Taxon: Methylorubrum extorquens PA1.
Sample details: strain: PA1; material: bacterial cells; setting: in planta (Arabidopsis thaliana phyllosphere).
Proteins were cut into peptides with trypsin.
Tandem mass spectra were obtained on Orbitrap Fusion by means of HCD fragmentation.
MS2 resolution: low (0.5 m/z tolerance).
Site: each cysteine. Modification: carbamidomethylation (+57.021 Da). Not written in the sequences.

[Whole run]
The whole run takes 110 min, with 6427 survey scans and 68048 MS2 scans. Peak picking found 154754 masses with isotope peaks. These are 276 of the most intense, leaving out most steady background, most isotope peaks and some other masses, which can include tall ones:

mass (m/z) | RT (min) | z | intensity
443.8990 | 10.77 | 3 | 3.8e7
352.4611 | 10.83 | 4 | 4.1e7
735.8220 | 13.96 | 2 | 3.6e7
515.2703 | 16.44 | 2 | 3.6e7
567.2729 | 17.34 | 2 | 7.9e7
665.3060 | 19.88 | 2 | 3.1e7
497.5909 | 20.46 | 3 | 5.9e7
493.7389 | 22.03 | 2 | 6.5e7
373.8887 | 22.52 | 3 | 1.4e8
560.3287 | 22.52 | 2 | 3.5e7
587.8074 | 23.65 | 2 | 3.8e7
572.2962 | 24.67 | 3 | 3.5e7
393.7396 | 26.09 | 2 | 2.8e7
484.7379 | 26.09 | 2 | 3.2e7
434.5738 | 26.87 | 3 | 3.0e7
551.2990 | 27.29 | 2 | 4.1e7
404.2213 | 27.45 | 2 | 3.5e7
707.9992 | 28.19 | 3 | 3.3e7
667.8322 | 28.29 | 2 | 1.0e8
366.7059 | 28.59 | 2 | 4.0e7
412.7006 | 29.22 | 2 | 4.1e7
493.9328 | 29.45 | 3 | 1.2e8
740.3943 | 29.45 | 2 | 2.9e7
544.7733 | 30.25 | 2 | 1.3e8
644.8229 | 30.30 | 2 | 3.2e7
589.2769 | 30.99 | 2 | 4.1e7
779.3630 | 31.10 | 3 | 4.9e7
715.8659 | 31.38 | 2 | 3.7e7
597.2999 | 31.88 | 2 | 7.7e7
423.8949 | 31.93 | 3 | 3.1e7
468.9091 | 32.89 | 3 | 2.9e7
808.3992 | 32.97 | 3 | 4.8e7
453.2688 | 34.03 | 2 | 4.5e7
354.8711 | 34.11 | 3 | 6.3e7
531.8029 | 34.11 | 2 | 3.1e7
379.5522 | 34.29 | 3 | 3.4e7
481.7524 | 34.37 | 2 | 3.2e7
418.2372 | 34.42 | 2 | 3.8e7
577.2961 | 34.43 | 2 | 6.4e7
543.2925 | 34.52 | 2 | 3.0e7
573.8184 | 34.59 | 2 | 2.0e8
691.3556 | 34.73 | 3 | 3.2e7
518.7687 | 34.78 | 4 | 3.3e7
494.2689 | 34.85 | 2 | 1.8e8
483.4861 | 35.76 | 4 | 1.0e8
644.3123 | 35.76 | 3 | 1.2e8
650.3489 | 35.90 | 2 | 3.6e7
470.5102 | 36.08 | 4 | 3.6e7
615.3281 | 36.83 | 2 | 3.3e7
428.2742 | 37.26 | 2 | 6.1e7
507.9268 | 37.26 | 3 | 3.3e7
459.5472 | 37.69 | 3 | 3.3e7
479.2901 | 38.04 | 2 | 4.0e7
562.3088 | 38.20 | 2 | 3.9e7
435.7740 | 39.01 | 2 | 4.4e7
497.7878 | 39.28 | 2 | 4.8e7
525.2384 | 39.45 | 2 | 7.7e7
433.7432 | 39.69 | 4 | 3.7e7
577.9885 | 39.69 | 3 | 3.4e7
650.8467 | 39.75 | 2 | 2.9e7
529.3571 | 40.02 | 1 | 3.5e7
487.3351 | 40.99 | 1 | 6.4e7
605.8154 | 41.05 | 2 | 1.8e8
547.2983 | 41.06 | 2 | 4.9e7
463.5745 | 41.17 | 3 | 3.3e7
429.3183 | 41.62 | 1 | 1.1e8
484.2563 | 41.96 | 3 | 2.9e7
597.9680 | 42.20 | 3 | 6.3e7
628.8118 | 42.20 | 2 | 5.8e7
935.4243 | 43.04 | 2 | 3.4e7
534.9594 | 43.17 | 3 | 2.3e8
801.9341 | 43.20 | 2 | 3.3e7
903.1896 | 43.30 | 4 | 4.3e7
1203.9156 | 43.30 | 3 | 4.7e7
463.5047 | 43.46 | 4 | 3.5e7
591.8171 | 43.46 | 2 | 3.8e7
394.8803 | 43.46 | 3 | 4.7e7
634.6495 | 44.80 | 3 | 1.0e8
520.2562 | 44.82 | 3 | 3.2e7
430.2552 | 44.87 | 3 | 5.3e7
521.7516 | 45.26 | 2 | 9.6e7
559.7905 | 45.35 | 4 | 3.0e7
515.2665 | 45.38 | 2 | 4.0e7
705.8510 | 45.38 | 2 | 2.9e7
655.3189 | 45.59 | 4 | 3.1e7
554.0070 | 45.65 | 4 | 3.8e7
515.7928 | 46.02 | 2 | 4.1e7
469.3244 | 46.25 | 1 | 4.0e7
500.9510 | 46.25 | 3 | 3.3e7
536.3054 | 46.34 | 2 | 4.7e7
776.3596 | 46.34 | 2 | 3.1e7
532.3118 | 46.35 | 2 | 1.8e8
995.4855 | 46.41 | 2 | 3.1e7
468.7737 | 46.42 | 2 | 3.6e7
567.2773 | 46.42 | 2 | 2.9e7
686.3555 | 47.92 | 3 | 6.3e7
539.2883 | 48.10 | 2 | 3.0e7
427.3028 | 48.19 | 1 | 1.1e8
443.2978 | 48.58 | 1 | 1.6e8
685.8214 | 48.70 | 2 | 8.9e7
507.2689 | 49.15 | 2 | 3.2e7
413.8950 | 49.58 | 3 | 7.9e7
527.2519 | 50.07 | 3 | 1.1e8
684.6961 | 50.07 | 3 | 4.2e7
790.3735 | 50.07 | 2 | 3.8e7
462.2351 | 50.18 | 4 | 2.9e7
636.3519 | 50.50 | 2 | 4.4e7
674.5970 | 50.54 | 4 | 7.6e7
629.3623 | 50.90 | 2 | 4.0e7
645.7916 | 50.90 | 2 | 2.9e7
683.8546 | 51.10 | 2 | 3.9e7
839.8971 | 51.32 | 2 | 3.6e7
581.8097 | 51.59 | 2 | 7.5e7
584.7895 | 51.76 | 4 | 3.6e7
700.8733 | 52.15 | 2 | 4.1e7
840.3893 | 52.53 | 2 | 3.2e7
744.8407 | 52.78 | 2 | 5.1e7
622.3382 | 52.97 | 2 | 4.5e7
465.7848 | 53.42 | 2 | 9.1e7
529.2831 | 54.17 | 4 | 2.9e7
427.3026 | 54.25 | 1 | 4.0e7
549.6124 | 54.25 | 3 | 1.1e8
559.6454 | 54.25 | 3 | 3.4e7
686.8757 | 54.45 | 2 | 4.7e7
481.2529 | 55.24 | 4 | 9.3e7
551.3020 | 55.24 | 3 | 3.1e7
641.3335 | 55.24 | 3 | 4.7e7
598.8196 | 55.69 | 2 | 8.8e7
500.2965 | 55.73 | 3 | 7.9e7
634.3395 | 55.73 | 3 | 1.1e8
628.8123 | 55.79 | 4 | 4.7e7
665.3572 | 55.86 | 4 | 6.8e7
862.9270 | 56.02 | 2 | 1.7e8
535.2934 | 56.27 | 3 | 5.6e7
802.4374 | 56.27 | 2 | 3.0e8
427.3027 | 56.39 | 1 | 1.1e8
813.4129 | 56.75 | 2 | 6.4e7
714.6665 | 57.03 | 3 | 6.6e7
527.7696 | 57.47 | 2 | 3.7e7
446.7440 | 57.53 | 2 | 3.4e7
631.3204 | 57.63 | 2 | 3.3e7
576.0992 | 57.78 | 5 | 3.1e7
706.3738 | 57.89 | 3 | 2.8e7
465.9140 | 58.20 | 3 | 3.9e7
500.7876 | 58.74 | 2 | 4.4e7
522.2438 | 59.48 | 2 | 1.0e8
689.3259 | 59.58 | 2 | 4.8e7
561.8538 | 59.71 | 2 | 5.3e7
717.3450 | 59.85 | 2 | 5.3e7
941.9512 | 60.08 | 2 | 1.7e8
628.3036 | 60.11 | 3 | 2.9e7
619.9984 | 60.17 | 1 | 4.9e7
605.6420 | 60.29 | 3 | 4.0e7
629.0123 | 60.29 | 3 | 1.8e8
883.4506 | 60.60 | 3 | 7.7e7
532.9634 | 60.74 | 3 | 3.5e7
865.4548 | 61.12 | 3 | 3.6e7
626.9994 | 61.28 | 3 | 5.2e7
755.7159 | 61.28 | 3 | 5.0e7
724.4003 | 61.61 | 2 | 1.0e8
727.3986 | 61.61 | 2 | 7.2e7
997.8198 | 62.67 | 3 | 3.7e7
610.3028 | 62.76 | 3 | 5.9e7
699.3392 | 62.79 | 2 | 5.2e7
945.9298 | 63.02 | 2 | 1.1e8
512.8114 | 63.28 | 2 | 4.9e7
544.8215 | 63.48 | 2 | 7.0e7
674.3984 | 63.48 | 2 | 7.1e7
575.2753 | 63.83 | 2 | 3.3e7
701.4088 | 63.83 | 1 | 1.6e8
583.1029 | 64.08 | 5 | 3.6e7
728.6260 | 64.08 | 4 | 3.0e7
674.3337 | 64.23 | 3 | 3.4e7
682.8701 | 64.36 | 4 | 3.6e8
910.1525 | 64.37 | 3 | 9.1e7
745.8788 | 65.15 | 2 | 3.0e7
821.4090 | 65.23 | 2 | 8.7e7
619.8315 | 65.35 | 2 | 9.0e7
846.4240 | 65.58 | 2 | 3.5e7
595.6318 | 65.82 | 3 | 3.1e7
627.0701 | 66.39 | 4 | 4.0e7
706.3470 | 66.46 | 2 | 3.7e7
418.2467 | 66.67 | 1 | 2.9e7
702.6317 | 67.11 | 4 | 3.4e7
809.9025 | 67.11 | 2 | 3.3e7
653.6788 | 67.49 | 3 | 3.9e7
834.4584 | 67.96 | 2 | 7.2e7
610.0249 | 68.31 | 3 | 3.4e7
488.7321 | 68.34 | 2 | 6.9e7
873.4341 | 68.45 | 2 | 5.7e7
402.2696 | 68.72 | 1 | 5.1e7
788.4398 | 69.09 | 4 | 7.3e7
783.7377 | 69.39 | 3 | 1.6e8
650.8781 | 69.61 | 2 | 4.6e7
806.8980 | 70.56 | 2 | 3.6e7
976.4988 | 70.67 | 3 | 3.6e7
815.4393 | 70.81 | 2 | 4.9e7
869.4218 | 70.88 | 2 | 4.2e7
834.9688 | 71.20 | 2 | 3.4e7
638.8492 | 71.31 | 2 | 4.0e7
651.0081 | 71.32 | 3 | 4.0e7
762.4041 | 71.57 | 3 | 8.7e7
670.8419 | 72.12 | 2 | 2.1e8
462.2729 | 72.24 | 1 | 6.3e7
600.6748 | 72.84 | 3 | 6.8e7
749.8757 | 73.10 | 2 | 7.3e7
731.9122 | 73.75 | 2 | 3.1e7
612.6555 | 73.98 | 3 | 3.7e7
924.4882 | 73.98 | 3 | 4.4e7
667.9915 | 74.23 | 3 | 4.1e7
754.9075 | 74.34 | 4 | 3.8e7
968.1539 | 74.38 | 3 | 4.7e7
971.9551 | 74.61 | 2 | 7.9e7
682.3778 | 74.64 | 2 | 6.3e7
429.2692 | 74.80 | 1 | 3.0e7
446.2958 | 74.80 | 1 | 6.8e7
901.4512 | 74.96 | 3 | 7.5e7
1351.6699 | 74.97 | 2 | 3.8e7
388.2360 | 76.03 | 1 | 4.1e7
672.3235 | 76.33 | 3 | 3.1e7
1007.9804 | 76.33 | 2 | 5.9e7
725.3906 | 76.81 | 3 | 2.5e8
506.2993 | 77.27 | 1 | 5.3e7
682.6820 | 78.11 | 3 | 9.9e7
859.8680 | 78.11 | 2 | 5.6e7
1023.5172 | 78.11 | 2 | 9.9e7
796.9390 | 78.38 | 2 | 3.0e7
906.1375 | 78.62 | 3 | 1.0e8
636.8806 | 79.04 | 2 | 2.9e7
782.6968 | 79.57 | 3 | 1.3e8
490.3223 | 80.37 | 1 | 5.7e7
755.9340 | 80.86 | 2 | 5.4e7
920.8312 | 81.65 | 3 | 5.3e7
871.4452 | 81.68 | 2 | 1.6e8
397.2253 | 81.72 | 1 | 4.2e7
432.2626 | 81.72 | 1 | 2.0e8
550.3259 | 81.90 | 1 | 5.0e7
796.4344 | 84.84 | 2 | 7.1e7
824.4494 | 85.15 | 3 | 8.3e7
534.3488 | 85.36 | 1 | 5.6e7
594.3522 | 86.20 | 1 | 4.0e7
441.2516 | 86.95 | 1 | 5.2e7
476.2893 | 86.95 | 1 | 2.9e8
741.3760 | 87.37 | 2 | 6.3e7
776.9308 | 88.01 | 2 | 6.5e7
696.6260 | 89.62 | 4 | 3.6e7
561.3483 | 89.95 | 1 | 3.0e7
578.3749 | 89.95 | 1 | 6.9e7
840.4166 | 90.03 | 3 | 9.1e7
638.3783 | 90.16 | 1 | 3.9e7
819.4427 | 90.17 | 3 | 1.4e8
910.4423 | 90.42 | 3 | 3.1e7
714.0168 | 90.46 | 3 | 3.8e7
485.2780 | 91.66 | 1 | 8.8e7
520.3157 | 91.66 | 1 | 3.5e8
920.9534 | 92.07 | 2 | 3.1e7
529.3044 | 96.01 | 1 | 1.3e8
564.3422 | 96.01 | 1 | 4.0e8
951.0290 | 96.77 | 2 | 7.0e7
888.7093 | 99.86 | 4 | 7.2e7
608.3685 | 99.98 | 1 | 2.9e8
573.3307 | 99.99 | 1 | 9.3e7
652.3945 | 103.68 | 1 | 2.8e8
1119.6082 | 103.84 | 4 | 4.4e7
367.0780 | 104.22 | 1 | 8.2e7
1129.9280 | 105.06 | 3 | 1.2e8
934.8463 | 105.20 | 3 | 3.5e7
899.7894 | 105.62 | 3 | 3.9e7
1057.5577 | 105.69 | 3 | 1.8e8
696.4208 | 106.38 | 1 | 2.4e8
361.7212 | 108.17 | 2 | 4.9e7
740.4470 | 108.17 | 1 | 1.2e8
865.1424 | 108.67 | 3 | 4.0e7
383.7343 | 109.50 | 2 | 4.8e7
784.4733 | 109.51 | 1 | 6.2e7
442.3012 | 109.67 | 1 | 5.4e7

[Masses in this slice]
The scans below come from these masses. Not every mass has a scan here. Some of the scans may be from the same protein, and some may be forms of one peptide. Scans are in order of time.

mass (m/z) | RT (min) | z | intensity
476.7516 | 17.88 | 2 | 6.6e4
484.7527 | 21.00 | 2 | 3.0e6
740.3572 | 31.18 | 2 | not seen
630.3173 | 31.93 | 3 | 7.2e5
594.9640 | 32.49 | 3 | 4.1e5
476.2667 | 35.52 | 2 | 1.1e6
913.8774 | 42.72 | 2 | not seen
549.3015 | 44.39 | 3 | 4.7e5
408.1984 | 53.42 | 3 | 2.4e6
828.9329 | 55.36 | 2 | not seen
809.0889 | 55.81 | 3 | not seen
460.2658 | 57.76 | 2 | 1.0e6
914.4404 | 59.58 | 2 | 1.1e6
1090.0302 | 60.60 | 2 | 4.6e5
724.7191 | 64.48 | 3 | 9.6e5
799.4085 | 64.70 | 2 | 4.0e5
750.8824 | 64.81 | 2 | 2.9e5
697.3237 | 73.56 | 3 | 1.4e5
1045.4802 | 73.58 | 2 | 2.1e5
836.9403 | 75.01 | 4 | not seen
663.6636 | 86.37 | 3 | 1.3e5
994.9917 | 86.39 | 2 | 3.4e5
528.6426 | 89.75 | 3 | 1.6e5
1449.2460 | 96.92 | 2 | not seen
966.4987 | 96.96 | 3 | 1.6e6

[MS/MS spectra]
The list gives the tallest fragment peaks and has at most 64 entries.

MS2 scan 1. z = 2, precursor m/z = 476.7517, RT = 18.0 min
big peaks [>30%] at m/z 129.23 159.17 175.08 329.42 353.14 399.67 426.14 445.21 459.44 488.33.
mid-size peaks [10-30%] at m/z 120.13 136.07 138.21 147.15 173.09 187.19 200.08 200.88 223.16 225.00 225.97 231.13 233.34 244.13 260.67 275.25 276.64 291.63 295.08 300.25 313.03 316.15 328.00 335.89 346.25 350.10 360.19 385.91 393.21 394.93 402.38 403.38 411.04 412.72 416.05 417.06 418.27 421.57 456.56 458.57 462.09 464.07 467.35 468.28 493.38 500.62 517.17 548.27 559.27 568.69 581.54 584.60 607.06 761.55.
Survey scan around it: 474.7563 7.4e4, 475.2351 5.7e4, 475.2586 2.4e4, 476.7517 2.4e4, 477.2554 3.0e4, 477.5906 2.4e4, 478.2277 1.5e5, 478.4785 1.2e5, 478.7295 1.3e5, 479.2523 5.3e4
Fragment ions: none made
Top candidate: none found

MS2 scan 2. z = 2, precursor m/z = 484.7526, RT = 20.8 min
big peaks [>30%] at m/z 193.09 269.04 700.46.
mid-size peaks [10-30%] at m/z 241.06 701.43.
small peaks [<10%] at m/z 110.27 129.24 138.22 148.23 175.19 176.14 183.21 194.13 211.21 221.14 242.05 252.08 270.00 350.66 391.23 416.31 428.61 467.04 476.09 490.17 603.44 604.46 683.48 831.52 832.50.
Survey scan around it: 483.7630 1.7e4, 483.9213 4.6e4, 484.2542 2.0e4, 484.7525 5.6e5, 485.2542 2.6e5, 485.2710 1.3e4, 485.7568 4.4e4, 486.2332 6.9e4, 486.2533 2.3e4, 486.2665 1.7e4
Fragment ions: 175.19 [y1 +R]; 391.23 [y3 +SE]; 490.17 [y4 +V]; 700.46 [y6 +PL]; 350.66 [y6(2+)]; 831.52 [y7 +M]; 416.31 [y7(2+)]; 269.04 [b2 +HM]; 683.48 [y6-NH3]; 252.08 [b2-NH3]; 241.06 [a2]; 701.43 [y6 iso1]; 832.50 [y7 iso1]
Top candidate: HMPLVSER
Assignment confidence: near certain, 99%
Protein: Uncharacterized protein (TK0001_3166, A0A2N9AR11, Methylorubrum extorquens)

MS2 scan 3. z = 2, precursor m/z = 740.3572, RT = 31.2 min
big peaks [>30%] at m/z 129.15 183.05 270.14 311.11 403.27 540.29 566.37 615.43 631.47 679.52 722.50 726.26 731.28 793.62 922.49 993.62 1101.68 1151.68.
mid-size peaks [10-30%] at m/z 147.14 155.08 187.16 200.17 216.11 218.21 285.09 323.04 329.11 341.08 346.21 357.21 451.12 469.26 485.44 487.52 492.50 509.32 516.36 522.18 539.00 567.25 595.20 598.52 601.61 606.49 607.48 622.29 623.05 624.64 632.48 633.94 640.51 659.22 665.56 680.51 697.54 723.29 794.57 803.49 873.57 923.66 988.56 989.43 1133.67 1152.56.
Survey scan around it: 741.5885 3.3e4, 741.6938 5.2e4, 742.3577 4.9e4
Fragment ions: 147.14 [y1 +K]; 218.21 [y2 +A]; 346.21 [y3 +Q]; 403.27 [y4 +G]; 566.37 [y5 +Y]; 679.52 [y6 +L]; 793.62 [y7 +N]; 922.49 [y8 +E]; 993.62 [y9 +A]; 1151.68 [y11 +GT]; 640.51 [y12(2+) +Q]; 329.11 [b3 +EAQ]; 129.15 [y1-H2O]; 200.17 [y2-H2O]; 1133.67 [y11-H2O]; 469.26 [b5-H2O]; 540.29 [b6-H2O]; 731.28 [precursor-H2O(2+)]; 567.25 [y5 iso1]; 680.51 [y6 iso1]; 794.57 [y7 iso1]; 923.66 [y8 iso1]; 1152.56 [y11 iso1]
Top candidate: EAQGTAENLYGQAK
Assignment confidence: near certain, 99%
Protein: DUF883 family protein (KEC54_01730, A0AAX3WGD2, Methylorubrum extorquens)

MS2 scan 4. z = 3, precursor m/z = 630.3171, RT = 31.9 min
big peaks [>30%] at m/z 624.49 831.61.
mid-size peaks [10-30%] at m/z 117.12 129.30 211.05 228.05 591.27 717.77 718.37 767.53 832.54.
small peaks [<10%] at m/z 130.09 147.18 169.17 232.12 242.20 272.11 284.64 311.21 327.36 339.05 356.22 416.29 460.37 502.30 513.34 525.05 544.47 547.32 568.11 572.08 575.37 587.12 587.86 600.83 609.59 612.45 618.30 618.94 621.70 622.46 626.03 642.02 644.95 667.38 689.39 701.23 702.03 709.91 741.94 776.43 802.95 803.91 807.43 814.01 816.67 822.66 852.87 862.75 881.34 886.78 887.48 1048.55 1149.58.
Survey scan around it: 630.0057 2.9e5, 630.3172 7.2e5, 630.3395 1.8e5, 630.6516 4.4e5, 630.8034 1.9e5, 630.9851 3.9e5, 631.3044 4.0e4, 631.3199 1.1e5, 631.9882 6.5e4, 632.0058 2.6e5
Fragment ions: 232.12 [y2 +GR]; 460.37 [y4 +VE]; 547.32 [y5 +S]; 776.43 [y7 +ND]; 1048.55 [y10 +GSK]; 1149.58 [y11 +T]; 575.37 [y11(2+)]; 689.39 [y13(2+) +DL]; 717.77 [y14(2+) +G]; 767.53 [y15(2+) +V]; 802.95 [y16(2+) +A]; 831.61 [y17(2+) +G]; 228.05 [b2 +VQ]; 356.22 [b4 +GA]; 211.05 [b2-NH3]; 886.78 [y18-H2O(2+) or y18-NH3(2+)]; 624.49 [precursor-H2O(3+)]
Top candidate: VQGAVGDLTGSKNDSVEGR
Assignment confidence: near certain, 99%
Protein: DUF883 family protein (KEC54_01730, A0AAX3WGD2, Methylorubrum extorquens)

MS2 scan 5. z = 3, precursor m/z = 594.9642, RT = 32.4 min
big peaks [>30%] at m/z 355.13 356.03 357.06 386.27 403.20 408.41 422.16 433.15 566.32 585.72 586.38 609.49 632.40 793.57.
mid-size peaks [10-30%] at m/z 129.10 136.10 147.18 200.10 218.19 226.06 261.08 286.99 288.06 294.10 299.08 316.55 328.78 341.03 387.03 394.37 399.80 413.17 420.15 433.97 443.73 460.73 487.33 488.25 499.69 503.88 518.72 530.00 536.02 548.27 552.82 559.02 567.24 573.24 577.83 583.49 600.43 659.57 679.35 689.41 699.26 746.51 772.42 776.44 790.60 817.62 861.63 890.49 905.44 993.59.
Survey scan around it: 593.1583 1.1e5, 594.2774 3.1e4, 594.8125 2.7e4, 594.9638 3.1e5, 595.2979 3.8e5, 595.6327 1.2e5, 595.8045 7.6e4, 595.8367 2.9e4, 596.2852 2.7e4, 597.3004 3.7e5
Compared with scan 3, this peptide measures about 303.17 Da heavier. Recurring here: scan 3's y1, y2, y4, y5, y6, y7 and y9. Shifted by that mass: scan 3's b3 to 632.40 (b5 here).
Fragment ions: 147.18 [y1 +K]; 218.19 [y2 +A]; 403.20 [y4 +GQ]; 566.32 [y5 +Y]; 679.35 [y6 +L]; 793.57 [y7 +N]; 993.59 [y9 +AE]; 433.15 [b3 +FRE]; 632.40 [b5 +AQ]; 689.41 [b6 +G]; 790.60 [b7 +T]; 861.63 [b8 +A]; 552.82 [b10(2+) +EN]; 609.49 [b11(2+) +L]; 129.10 [y1-H2O]; 200.10 [y2-H2O]; 776.44 [y7-NH3]; 772.42 [b7-H2O]; 600.43 [b11-H2O(2+)]; 548.27 [y5-H2O or y10(2+)]; 136.10 [imm. Y]; 567.24 [y5 iso1]
Top candidate: FREAQGTAENLYGQAK
Assignment confidence: near certain, 99%
Protein: DUF883 family protein (KEC54_01730, A0AAX3WGD2, Methylorubrum extorquens)

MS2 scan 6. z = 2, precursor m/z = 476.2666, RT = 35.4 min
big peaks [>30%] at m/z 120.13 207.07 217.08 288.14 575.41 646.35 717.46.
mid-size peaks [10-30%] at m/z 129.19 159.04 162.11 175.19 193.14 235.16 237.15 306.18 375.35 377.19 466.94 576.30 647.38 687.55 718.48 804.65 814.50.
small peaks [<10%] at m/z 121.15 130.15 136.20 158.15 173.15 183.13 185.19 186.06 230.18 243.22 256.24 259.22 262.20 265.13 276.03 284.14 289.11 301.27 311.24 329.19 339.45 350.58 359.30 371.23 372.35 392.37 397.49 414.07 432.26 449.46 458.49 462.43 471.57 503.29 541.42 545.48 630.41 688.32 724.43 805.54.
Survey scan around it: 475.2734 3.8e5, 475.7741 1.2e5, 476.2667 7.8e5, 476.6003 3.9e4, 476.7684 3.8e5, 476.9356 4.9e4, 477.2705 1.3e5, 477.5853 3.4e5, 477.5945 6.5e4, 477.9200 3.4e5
Fragment ions: 175.19 [y1 +R]; 375.35 [y3 +VT]; 575.41 [y5 +VT]; 646.35 [y6 +A]; 717.46 [y7 +A]; 804.65 [y8 +S]; 235.16 [b2 +FS]; 306.18 [b3 +A]; 377.19 [b4 +A]; 158.15 [y1-NH3]; 259.22 [y2-NH3]; 217.08 [b2-H2O]; 207.07 [a2]; 288.14 [b3-H2O or y5(2+)]; 576.30 [y5 iso1]; 647.38 [y6 iso1]; 718.48 [y7 iso1]; 805.54 [y8 iso1]
Top candidate: FSAAVTVTR
Assignment confidence: near certain, 99%
Protein: HPr family phosphocarrier protein (BK022_20450, A0A1S1P253, Methylorubrum extorquens)

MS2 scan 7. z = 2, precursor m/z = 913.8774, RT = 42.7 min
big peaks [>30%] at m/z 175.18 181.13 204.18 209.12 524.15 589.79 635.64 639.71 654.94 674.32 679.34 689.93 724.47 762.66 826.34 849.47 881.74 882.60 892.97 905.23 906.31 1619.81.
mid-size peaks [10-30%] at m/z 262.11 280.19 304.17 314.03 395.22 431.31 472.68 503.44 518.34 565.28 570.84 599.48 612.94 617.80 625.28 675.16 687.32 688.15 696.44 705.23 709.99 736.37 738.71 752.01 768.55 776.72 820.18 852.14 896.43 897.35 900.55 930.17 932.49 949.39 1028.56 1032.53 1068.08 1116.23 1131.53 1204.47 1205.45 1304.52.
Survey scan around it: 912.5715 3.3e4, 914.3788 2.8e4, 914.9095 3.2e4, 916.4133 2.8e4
Fragment ions: 175.18 [y1 +R]; 768.55 [y6]; 1204.47 [y10]; 209.12 [b2 +HA]; 280.19 [b3 +A]; 395.22 [b4 +D]; 262.11 [b3-H2O]; 181.13 [a2]; 524.15 [b5 or y4]; 905.23 [precursor-H2O(2+)]; 1205.45 [y10 iso1]
Top candidate: HAADEVSDYAEDAYDR
Assignment confidence: near certain, 99%
Protein: DUF883 family protein (KEC54_01730, A0AAX3WGD2, Methylorubrum extorquens)

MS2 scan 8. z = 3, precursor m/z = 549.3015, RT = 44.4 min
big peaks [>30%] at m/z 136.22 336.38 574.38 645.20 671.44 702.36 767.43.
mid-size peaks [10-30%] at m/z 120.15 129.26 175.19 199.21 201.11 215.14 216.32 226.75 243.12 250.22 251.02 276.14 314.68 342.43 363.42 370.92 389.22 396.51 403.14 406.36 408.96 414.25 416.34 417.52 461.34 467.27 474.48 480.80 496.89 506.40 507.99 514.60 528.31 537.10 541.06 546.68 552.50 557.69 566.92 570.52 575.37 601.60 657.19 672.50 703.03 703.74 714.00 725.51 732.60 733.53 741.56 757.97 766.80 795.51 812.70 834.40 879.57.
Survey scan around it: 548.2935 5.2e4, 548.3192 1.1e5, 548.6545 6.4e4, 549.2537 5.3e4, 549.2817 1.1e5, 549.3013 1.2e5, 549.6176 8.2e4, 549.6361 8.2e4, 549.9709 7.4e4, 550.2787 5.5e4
Fragment ions: 175.19 [y1 +R]; 276.14 [y2 +T]; 389.22 [y3 +L]; 574.38 [y5 +GQ]; 671.44 [y6 +P]; 336.38 [y6(2+)]; 834.40 [y7 +Y]; 702.36 [y12(2+)]; 243.12 [b2 +LE]; 537.10 [b9(2+)]; 215.14 [a2]; 136.22 [imm. Y]; 575.37 [y5 iso1]; 672.50 [y6 iso1]
Top candidate: LEAKLEQYPGQLTR
Assignment confidence: near certain, 99%
Protein: ATP-dependent protease subunit HslV (hslV, A9W0F2, Methylorubrum extorquens)

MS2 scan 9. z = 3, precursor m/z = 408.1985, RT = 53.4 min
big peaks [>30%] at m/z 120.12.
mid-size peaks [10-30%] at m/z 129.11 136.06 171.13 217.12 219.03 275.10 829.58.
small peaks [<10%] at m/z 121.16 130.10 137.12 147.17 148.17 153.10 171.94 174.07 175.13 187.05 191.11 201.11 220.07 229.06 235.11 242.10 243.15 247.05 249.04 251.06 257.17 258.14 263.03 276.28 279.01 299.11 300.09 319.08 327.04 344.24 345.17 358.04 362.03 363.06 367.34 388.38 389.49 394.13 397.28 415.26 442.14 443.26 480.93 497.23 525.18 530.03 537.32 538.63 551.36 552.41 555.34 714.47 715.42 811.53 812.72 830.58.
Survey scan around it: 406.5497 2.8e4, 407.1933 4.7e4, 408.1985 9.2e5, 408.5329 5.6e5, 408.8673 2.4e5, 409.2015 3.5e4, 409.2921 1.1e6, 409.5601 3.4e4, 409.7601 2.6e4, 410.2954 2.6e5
Fragment ions: 147.17 [y1 +K]; 275.10 [y2 +K]; 388.38 [y3 +L]; 551.36 [y4 +Y]; 714.47 [y5 +Y]; 829.58 [y6 +D]; 480.93 [y7(2+) +M]; 263.03 [b2 +FD]; 129.11 [y1-H2O]; 235.11 [a2]; 120.12 [imm. F]; 136.06 [imm. Y]; 389.49 [y3 iso1]; 552.41 [y4 iso1]; 715.42 [y5 iso1]; 830.58 [y6 iso1]
Top candidate: FDMDYYLKK
Assignment confidence: near certain, 99%
Protein: Uncharacterized protein (TK0001_3166, A0A2N9AR11, Methylorubrum extorquens)

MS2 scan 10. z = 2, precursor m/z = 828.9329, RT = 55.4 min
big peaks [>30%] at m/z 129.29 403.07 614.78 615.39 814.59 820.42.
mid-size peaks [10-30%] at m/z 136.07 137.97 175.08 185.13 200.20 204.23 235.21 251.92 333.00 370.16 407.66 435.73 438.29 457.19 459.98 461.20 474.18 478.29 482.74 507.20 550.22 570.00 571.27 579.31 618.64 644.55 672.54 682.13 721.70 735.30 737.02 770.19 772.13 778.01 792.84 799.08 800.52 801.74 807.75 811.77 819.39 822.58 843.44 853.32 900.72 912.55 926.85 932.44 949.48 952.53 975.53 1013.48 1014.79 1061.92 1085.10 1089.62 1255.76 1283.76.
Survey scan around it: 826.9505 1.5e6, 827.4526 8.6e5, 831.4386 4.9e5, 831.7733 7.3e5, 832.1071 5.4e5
Fragment ions: 175.08 [y1 +R]; 814.59 [y7]; 672.54 [y12(2+)]; 737.02 [y13(2+) +E]; 185.13 [b2 +AL]; 615.39 [b6]; 843.44 [b8 +LD]; 912.55 [y8-NH3]; 614.78 [y11(2+) or y5]; 820.42 [precursor-H2O(2+)]
Top candidate: ALEDGELDAEAIVRR
Assignment confidence: very likely, 90%
Protein: ATP-dependent protease subunit HslV (hslV, A9W0F2, Methylorubrum extorquens)

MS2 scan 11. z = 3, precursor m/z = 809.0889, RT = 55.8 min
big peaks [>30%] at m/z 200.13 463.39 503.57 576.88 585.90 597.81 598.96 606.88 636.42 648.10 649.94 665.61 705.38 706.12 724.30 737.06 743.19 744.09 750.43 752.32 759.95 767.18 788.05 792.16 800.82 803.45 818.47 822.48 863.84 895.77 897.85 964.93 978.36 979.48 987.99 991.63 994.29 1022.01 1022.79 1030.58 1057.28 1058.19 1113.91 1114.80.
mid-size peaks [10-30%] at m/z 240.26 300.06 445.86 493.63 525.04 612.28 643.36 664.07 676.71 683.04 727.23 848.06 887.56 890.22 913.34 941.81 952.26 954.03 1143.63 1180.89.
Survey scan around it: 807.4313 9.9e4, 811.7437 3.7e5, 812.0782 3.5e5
Fragment ions: 818.47 [y7]; 1143.63 [y10 +PEV]; 895.77 [y15(2+)]; 643.36 [y16(3+) +H]; 1022.01 [y17(2+) +D]; 1057.28 [y18(2+) +A]; 1113.91 [y19(2+) +L]; 200.13 [b2 +AQ]; 636.42 [b6]; 803.45 [precursor-H2O(3+)]
Top candidate: AQLADHFTLERPEVVTEQVSR
Assignment confidence: very likely, 90%
Protein: Dual-specificity RNA methyltransferase RlmN (rlmN, A9W383, Methylorubrum extorquens)

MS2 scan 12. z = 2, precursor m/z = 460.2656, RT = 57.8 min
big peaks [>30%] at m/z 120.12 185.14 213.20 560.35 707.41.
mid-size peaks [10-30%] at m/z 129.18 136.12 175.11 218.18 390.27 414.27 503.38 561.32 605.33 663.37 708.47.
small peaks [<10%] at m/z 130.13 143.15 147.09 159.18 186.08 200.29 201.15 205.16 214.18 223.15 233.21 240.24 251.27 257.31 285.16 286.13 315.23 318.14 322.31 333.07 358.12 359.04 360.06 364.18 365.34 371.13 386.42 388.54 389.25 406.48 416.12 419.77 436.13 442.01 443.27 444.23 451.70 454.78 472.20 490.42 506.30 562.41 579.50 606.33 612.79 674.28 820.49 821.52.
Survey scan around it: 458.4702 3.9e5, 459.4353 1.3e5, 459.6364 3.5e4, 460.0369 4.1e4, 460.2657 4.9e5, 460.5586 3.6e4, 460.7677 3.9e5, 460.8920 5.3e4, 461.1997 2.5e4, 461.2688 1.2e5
Fragment ions: 147.09 [y1 +K]; 218.18 [y2 +A]; 390.27 [y4 +GD]; 503.38 [y5 +L]; 560.35 [y6 +G]; 707.41 [y7 +F]; 820.49 [y8 +L]; 213.20 [b2 +VL]; 129.18 [y1-H2O]; 315.23 [y3-H2O]; 185.14 [a2]; 389.25 [a4]; 120.12 [imm. F]; 561.32 [y6 iso1]; 708.47 [y7 iso1]
Top candidate: VLFGLGDAK
Assignment confidence: near certain, 99%
Protein: Leucyl aminopeptidase family protein (KEC54_16570, A0AAX3W9H1, Methylorubrum extorquens)

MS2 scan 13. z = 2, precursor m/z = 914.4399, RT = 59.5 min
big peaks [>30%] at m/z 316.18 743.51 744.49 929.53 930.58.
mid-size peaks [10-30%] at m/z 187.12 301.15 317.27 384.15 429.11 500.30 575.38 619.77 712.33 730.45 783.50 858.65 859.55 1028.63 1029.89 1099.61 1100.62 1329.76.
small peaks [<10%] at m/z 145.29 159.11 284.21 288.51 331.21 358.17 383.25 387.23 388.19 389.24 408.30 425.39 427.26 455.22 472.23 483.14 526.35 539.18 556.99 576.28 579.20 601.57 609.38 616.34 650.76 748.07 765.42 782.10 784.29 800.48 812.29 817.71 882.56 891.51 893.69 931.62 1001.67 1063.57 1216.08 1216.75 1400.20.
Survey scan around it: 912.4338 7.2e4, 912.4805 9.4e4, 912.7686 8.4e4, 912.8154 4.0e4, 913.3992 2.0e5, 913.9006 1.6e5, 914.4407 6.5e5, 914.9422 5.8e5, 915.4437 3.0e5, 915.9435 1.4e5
Fragment ions: 575.38 [y5]; 743.51 [y7 +PA]; 858.65 [y8 +D]; 929.53 [y9 +A]; 1028.63 [y10 +V]; 1099.61 [y11 +A]; 187.12 [b2 +AD]; 316.18 [b3 +E]; 429.11 [b4 +I]; 500.30 [b5 +A]; 800.48 [b8 +NDA]; 748.07 [y15-H2O(2+)]; 712.33 [b7-NH3]; 783.50 [b8-NH3]; 882.56 [b9-NH3]; 159.11 [a2]; 472.23 [a5]; 744.49 [y7 iso1]; 859.55 [y8 iso1]; 1100.62 [y11 iso1]
Top candidate: ADEIANDAVADPAGELTR
Assignment confidence: near certain, 99%
Protein: DUF465 domain-containing protein (TK0001_3974, A0A2N9ATD1, Methylorubrum extorquens)

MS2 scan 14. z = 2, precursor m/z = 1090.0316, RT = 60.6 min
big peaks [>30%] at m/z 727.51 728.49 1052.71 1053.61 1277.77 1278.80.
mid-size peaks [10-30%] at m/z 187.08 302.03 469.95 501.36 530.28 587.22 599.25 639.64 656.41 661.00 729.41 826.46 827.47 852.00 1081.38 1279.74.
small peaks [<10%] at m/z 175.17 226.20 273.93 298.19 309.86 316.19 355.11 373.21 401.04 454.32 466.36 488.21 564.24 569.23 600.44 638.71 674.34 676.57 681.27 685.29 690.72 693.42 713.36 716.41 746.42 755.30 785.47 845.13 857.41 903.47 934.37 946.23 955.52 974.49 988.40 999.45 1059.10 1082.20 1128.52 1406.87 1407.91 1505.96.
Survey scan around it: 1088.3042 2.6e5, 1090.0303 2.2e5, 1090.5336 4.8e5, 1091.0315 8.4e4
Fragment ions: 175.17 [y1 +R]; 501.36 [y5]; 727.51 [y7 +PE]; 826.46 [y8 +V]; 955.52 [y9 +E]; 1052.71 [y10 +P]; 1277.77 [y12 +PQ]; 639.64 [y12(2+)]; 1406.87 [y13 +E]; 1505.96 [y14 +V]; 187.08 [b2 +GE]; 373.21 [b4 +SV]; 488.21 [b5 +D]; 674.34 [b7 +GE]; 999.45 [b10 +VEP]; 355.11 [b4-H2O]; 656.41 [b7-H2O]; 755.30 [b8-H2O]; 273.93 [b3 or y2]; 1081.38 [precursor-H2O(2+)]; 728.49 [y7 iso1]; 827.47 [y8 iso1]; 1053.61 [y10 iso1]; 1278.80 [y12 iso1]
Top candidate: GESVDGEVEPQPEVPEGGLVR
Assignment confidence: near certain, 99%
Protein: HPr family phosphocarrier protein (BK022_20450, A0A1S1P253, Methylorubrum extorquens)

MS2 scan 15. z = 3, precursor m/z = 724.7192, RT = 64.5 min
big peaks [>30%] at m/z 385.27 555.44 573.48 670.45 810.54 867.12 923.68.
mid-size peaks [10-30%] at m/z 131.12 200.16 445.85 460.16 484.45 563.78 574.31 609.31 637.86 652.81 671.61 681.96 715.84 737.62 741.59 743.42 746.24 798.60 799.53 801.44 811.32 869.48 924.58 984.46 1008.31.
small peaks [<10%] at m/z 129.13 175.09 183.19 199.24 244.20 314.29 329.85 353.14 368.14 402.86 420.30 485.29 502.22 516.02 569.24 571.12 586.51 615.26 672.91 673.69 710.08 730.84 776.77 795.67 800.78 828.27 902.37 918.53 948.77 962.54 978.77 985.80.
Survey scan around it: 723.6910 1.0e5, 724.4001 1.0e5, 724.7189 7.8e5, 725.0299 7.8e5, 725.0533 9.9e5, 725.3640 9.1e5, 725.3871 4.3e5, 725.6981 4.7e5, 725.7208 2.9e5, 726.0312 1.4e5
Fragment ions: 175.09 [y1 +R]; 385.27 [y3 +PI]; 484.45 [y4 +V]; 555.44 [y5 +A]; 670.45 [y6 +D]; 741.59 [y7 +A]; 798.60 [y8 +G]; 869.48 [y9 +A]; 984.46 [y10 +D]; 962.54 [b10]; 652.81 [b13(2+) +LLD]; 131.12 [a2]; 671.61 [y6 iso1]
Top candidate: SAPLSQHGPSLLDAGADAVPIR
Assignment confidence: near certain, 99%
Protein: Leucyl aminopeptidase family protein (KEC54_16570, A0AAX3W9H1, Methylorubrum extorquens)

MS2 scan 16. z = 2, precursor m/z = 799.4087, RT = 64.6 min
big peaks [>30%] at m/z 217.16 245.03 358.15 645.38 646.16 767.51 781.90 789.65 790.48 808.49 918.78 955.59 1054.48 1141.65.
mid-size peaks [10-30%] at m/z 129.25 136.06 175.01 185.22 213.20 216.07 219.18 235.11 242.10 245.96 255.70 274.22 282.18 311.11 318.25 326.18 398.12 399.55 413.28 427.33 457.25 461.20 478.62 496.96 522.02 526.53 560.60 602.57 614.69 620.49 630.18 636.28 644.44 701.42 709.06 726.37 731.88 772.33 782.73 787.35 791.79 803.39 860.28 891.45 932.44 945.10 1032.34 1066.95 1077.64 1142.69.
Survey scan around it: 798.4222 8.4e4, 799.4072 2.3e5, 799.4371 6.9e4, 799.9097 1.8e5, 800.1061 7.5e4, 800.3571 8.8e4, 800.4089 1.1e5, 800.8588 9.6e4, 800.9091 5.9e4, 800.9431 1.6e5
Fragment ions: 175.01 [y1 +R]; 461.20 [y5]; 645.38 [y7 +PS]; 808.49 [y8 +Y]; 955.59 [y9 +M[+15.9949]]; 1054.48 [y10 +V]; 1141.65 [y11 +S]; 245.03 [b2 +MI]; 358.15 [b3 +L]; 457.25 [b4 +V]; 772.33 [b7-H2O]; 217.16 [a2]; 136.06 [imm. Y]; 1142.69 [y11 iso1]
Top candidate: MILVSVM[+15.9949]YPSGAGTR
Assignment confidence: near certain, 99%
Protein: Uncharacterized protein (TK0001_3166, A0A2N9AR11, Methylorubrum extorquens)

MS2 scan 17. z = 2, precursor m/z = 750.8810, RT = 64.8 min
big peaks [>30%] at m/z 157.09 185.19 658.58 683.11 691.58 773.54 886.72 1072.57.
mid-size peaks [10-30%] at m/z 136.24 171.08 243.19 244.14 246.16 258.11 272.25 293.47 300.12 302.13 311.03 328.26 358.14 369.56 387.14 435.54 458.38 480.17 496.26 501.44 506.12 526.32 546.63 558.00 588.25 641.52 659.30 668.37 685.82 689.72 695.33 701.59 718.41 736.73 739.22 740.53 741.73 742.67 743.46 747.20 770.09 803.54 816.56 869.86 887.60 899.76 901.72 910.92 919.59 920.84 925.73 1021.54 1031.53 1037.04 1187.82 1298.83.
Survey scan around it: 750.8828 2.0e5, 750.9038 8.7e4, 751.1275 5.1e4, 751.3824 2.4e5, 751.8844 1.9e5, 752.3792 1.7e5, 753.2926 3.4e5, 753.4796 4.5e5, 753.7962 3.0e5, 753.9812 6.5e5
Fragment ions: 458.38 [y4]; 658.58 [y6 +AE]; 773.54 [y7 +D]; 886.72 [y8 +L]; 1072.57 [y10 +GE]; 1187.82 [y11 +D]; 185.19 [b2 +AL]; 641.52 [y6-NH3]; 157.09 [a2 or y1-H2O]; 387.14 [y3 or y7(2+)]; 887.60 [y8 iso1]
Top candidate: ALEDGELDAEAIVR
Assignment confidence: near certain, 99%
Protein: ATP-dependent protease subunit HslV (hslV, A9W0F2, Methylorubrum extorquens)

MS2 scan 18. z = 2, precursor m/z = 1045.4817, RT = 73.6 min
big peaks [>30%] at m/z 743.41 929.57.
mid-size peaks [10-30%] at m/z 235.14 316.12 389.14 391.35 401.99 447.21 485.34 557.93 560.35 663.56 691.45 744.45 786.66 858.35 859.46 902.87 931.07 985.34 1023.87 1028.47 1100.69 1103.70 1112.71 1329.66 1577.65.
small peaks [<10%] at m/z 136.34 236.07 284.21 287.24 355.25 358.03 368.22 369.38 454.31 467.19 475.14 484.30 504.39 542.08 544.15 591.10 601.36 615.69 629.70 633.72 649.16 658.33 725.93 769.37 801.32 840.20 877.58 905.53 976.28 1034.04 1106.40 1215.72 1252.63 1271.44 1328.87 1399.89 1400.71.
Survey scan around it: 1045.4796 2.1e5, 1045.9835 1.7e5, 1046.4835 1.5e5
Compared with scan 13, the neutral mass is about 262.08 Da heavier. The peaks in common include scan 13's y7, y9 and y10.
Fragment ions: 389.14 [y3 +LTR]; 743.41 [y7]; 929.57 [y9 +AD]; 1028.47 [y10 +V]; 1399.89 [y14]; 840.20 [y8-H2O]; 905.53 [y18-H2O(2+)]; 316.12 [b3-H2O]; 560.35 [b5-H2O]; 1215.72 [b12-NH3]; 1329.66 [b13-H2O]; 235.14 [a2]; 691.45 [b6 or y14-H2O(2+)]; 858.35 [y8 or b8-H2O]; 744.45 [y7 iso1]
Top candidate: MMADEIANDAVADPAGELTR
Assignment confidence: very likely, 90%
Protein: DUF465 domain-containing protein (TK0001_3974, A0A2N9ATD1, Methylorubrum extorquens)

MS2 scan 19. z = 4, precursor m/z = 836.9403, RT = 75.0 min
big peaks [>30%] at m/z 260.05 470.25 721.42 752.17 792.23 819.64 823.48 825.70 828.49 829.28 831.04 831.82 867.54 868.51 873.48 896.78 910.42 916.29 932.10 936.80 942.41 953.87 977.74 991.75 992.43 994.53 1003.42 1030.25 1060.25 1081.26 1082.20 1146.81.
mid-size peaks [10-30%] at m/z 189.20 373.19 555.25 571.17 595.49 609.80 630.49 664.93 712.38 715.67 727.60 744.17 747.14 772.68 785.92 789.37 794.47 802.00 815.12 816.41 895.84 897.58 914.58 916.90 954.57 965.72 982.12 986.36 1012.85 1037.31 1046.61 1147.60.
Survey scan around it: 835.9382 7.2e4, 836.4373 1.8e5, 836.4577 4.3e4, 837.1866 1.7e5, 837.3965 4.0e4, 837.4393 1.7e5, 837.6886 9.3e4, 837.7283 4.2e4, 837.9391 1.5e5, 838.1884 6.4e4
Fragment ions: none made
Top candidate: unassigned

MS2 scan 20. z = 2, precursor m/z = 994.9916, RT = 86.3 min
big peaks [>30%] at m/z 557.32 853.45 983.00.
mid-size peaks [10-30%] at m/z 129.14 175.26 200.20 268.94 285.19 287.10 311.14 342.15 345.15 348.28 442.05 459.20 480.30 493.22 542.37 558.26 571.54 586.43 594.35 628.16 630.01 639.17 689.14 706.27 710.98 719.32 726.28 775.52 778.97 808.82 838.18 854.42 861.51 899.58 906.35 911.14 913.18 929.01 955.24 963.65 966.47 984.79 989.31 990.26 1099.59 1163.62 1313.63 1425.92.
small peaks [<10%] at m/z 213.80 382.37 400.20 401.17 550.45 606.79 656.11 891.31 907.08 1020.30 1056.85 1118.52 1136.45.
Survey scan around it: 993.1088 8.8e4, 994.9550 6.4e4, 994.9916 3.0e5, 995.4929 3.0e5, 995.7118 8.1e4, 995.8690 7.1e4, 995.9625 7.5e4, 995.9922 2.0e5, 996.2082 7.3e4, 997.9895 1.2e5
Fragment ions: 175.26 [y1 +R]; 345.15 [y3 +GL]; 557.32 [y5 +PD]; 628.16 [y6 +A]; 853.45 [y8 +PQ]; 1099.59 [y10 +DM]; 550.45 [y10(2+)]; 606.79 [y11(2+) +L]; 1313.63 [y12 +T]; 200.20 [b2 +AQ]; 287.10 [b3 +S]; 400.20 [b4 +L]; 1136.45 [b10]; 966.47 [y9-H2O]; 1118.52 [b10-H2O]; 854.42 [y8 iso1]
Top candidate: AQSLFETLDMPQAPDGLR
Assignment confidence: near certain, 99%
Protein: Uncharacterized protein (TK0001_5928, A0A2N9AYT4, Methylorubrum extorquens)

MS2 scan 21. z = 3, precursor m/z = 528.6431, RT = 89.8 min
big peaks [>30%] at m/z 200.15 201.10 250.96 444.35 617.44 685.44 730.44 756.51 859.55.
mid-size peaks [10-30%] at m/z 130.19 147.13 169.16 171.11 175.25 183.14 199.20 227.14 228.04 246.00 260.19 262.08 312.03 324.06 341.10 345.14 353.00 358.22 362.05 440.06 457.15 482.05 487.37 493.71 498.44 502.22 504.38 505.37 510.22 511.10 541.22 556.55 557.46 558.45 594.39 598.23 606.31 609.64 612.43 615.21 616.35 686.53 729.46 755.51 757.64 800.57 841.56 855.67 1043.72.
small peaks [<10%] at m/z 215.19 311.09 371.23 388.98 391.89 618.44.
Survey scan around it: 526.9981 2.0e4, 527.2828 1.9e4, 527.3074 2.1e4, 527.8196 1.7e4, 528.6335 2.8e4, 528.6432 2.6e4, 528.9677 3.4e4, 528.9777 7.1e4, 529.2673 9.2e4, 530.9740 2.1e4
Fragment ions: 175.25 [y1 +R]; 345.14 [y3 +VA]; 444.35 [y4 +V]; 557.46 [y5 +L]; 685.44 [y6 +Q]; 756.51 [y7 +A]; 855.67 [y8 +V]; 487.37 [b5]; 616.35 [b6 +E]; 729.46 [b7 +I]; 200.15 [a2]; 686.53 [y6 iso1]; 757.64 [y7 iso1]
Top candidate: NLSTAEIVAQLVVAR
Assignment confidence: near certain, 99%
Protein: Dual-specificity RNA methyltransferase RlmN (rlmN, A9W383, Methylorubrum extorquens)

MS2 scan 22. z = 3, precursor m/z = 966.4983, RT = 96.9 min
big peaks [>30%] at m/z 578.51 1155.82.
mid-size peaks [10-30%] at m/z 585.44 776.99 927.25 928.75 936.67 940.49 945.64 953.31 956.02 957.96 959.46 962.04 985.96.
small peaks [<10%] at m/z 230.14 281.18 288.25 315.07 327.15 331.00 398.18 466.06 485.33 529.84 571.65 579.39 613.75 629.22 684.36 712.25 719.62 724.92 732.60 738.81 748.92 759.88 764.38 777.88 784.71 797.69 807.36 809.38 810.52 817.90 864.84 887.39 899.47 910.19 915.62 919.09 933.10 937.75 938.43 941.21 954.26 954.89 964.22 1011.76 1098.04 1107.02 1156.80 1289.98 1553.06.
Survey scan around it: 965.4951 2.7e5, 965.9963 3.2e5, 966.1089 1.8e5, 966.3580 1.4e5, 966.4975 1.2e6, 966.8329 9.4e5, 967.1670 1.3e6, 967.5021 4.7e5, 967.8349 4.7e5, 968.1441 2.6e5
Fragment ions: 288.25 [y2 +LR]; 571.65 [y5 +VAL]; 962.04 [y8 +YQV]; 1155.82 [y10 +PP]; 578.51 [y10(2+)]; 1553.06 [y15]; 776.99 [y15(2+)]; 985.96 [y20(2+)]; 928.75 [b8]; 719.62 [y14-H2O(2+)]; 1011.76 [b9-H2O]; 1156.80 [y10 iso1]
Top candidate: [+43.0058]-GLHDYTVVTGTGTPDGGAPPYQVVALLR
Assignment confidence: long shot, 30%
Also possible: another sequence or form (likely, 70%)
Protein: Uncharacterized protein (TK0001_3166, A0A2N9AR11, Methylorubrum extorquens), if the peptide is right

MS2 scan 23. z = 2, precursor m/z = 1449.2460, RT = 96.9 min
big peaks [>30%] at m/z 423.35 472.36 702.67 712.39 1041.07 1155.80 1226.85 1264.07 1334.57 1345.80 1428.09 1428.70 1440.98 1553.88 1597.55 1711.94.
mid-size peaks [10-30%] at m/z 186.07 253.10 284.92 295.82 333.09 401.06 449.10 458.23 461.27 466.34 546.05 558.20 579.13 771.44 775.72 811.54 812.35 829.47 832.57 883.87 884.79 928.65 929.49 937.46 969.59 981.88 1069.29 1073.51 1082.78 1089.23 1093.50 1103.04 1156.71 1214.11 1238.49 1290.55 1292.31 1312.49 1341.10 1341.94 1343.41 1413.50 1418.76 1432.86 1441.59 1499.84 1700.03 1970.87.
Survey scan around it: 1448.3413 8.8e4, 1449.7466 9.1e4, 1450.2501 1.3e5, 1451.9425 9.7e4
Fragment ions: none made
Top candidate: none found

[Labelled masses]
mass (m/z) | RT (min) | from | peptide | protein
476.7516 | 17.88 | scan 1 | unlabelled | -
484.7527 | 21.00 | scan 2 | HMPLVSER | Uncharacterized protein (A0A2N9AR11)
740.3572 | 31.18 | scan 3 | EAQGTAENLYGQAK | DUF883 family protein (A0AAX3WGD2)
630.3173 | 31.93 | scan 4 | VQGAVGDLTGSKNDSVEGR | DUF883 family protein (A0AAX3WGD2)
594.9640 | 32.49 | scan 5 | FREAQGTAENLYGQAK | DUF883 family protein (A0AAX3WGD2)
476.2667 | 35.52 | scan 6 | FSAAVTVTR | HPr family phosphocarrier protein (A0A1S1P253)
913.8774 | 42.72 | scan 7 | HAADEVSDYAEDAYDR | DUF883 family protein (A0AAX3WGD2)
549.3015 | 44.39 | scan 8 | LEAKLEQYPGQLTR | hslV
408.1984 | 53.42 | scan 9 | FDMDYYLKK | Uncharacterized protein (A0A2N9AR11)
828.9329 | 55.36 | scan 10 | ALEDGELDAEAIVRR | hslV
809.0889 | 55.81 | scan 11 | AQLADHFTLERPEVVTEQVSR | rlmN
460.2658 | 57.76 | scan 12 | VLFGLGDAK | Leucyl aminopeptidase family protein (A0AAX3W9H1)
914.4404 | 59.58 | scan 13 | ADEIANDAVADPAGELTR | DUF465 domain-containing protein (A0A2N9ATD1)
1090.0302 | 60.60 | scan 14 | GESVDGEVEPQPEVPEGGLVR | HPr family phosphocarrier protein (A0A1S1P253)
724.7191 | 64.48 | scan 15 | SAPLSQHGPSLLDAGADAVPIR | Leucyl aminopeptidase family protein (A0AAX3W9H1)
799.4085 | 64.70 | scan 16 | MILVSVM[+15.9949]YPSGAGTR | Uncharacterized protein (A0A2N9AR11)
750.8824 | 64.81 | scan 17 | ALEDGELDAEAIVR | hslV
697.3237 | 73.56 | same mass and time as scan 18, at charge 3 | MMADEIANDAVADPAGELTR | DUF465 domain-containing protein (A0A2N9ATD1)
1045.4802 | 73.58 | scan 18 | MMADEIANDAVADPAGELTR | DUF465 domain-containing protein (A0A2N9ATD1)
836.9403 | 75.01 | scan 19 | unlabelled | -
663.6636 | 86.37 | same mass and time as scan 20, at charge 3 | AQSLFETLDMPQAPDGLR | Uncharacterized protein (A0A2N9AYT4)
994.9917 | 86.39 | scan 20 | AQSLFETLDMPQAPDGLR | Uncharacterized protein (A0A2N9AYT4)
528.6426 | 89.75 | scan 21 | NLSTAEIVAQLVVAR | rlmN
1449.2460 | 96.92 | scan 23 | unlabelled | -
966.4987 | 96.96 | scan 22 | [+43.0058]-GLHDYTVVTGTGTPDGGAPPYQVVALLR (only a guess) | Uncharacterized protein (A0A2N9AR11), if the peptide is right

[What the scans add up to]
- Scans 2, 9 and 16: 3 peptides of Uncharacterized protein (TK0001_3166, A0A2N9AR11, Methylorubrum extorquens). These scans cover residues 1-32 of its 108 residues. Scan 22 may belong here too.
- Scans 3, 4, 5 and 7: 4 peptides of DUF883 family protein (KEC54_01730, A0AAX3WGD2, Methylorubrum extorquens). These scans cover residues 18-52 and 57-72 of its 113 residues.
- Scans 6 and 14: 2 peptides of HPr family phosphocarrier protein (BK022_20450, A0A1S1P253, Methylorubrum extorquens). These scans cover residues 2-22 and 47-55 of its 107 residues.
- Scans 8, 10 and 17: 3 peptides of ATP-dependent protease subunit HslV (hslV, A9W0F2, Methylorubrum extorquens). These scans cover residues 73-86 and 148-162 of its 186 residues.
- Scans 11 and 21: 2 peptides of Dual-specificity RNA methyltransferase RlmN (rlmN, A9W383, Methylorubrum extorquens). These scans cover residues 91-111 and 173-187 of its 425 residues.
- Scans 12 and 15: 2 peptides of Leucyl aminopeptidase family protein (KEC54_16570, A0AAX3W9H1, Methylorubrum extorquens). These scans cover residues 2-23 and 70-78 of its 469 residues.
- Scans 13 and 18: 2 peptides of DUF465 domain-containing protein (TK0001_3974, A0A2N9ATD1, Methylorubrum extorquens). These scans cover residues 5-24 of its 77 residues.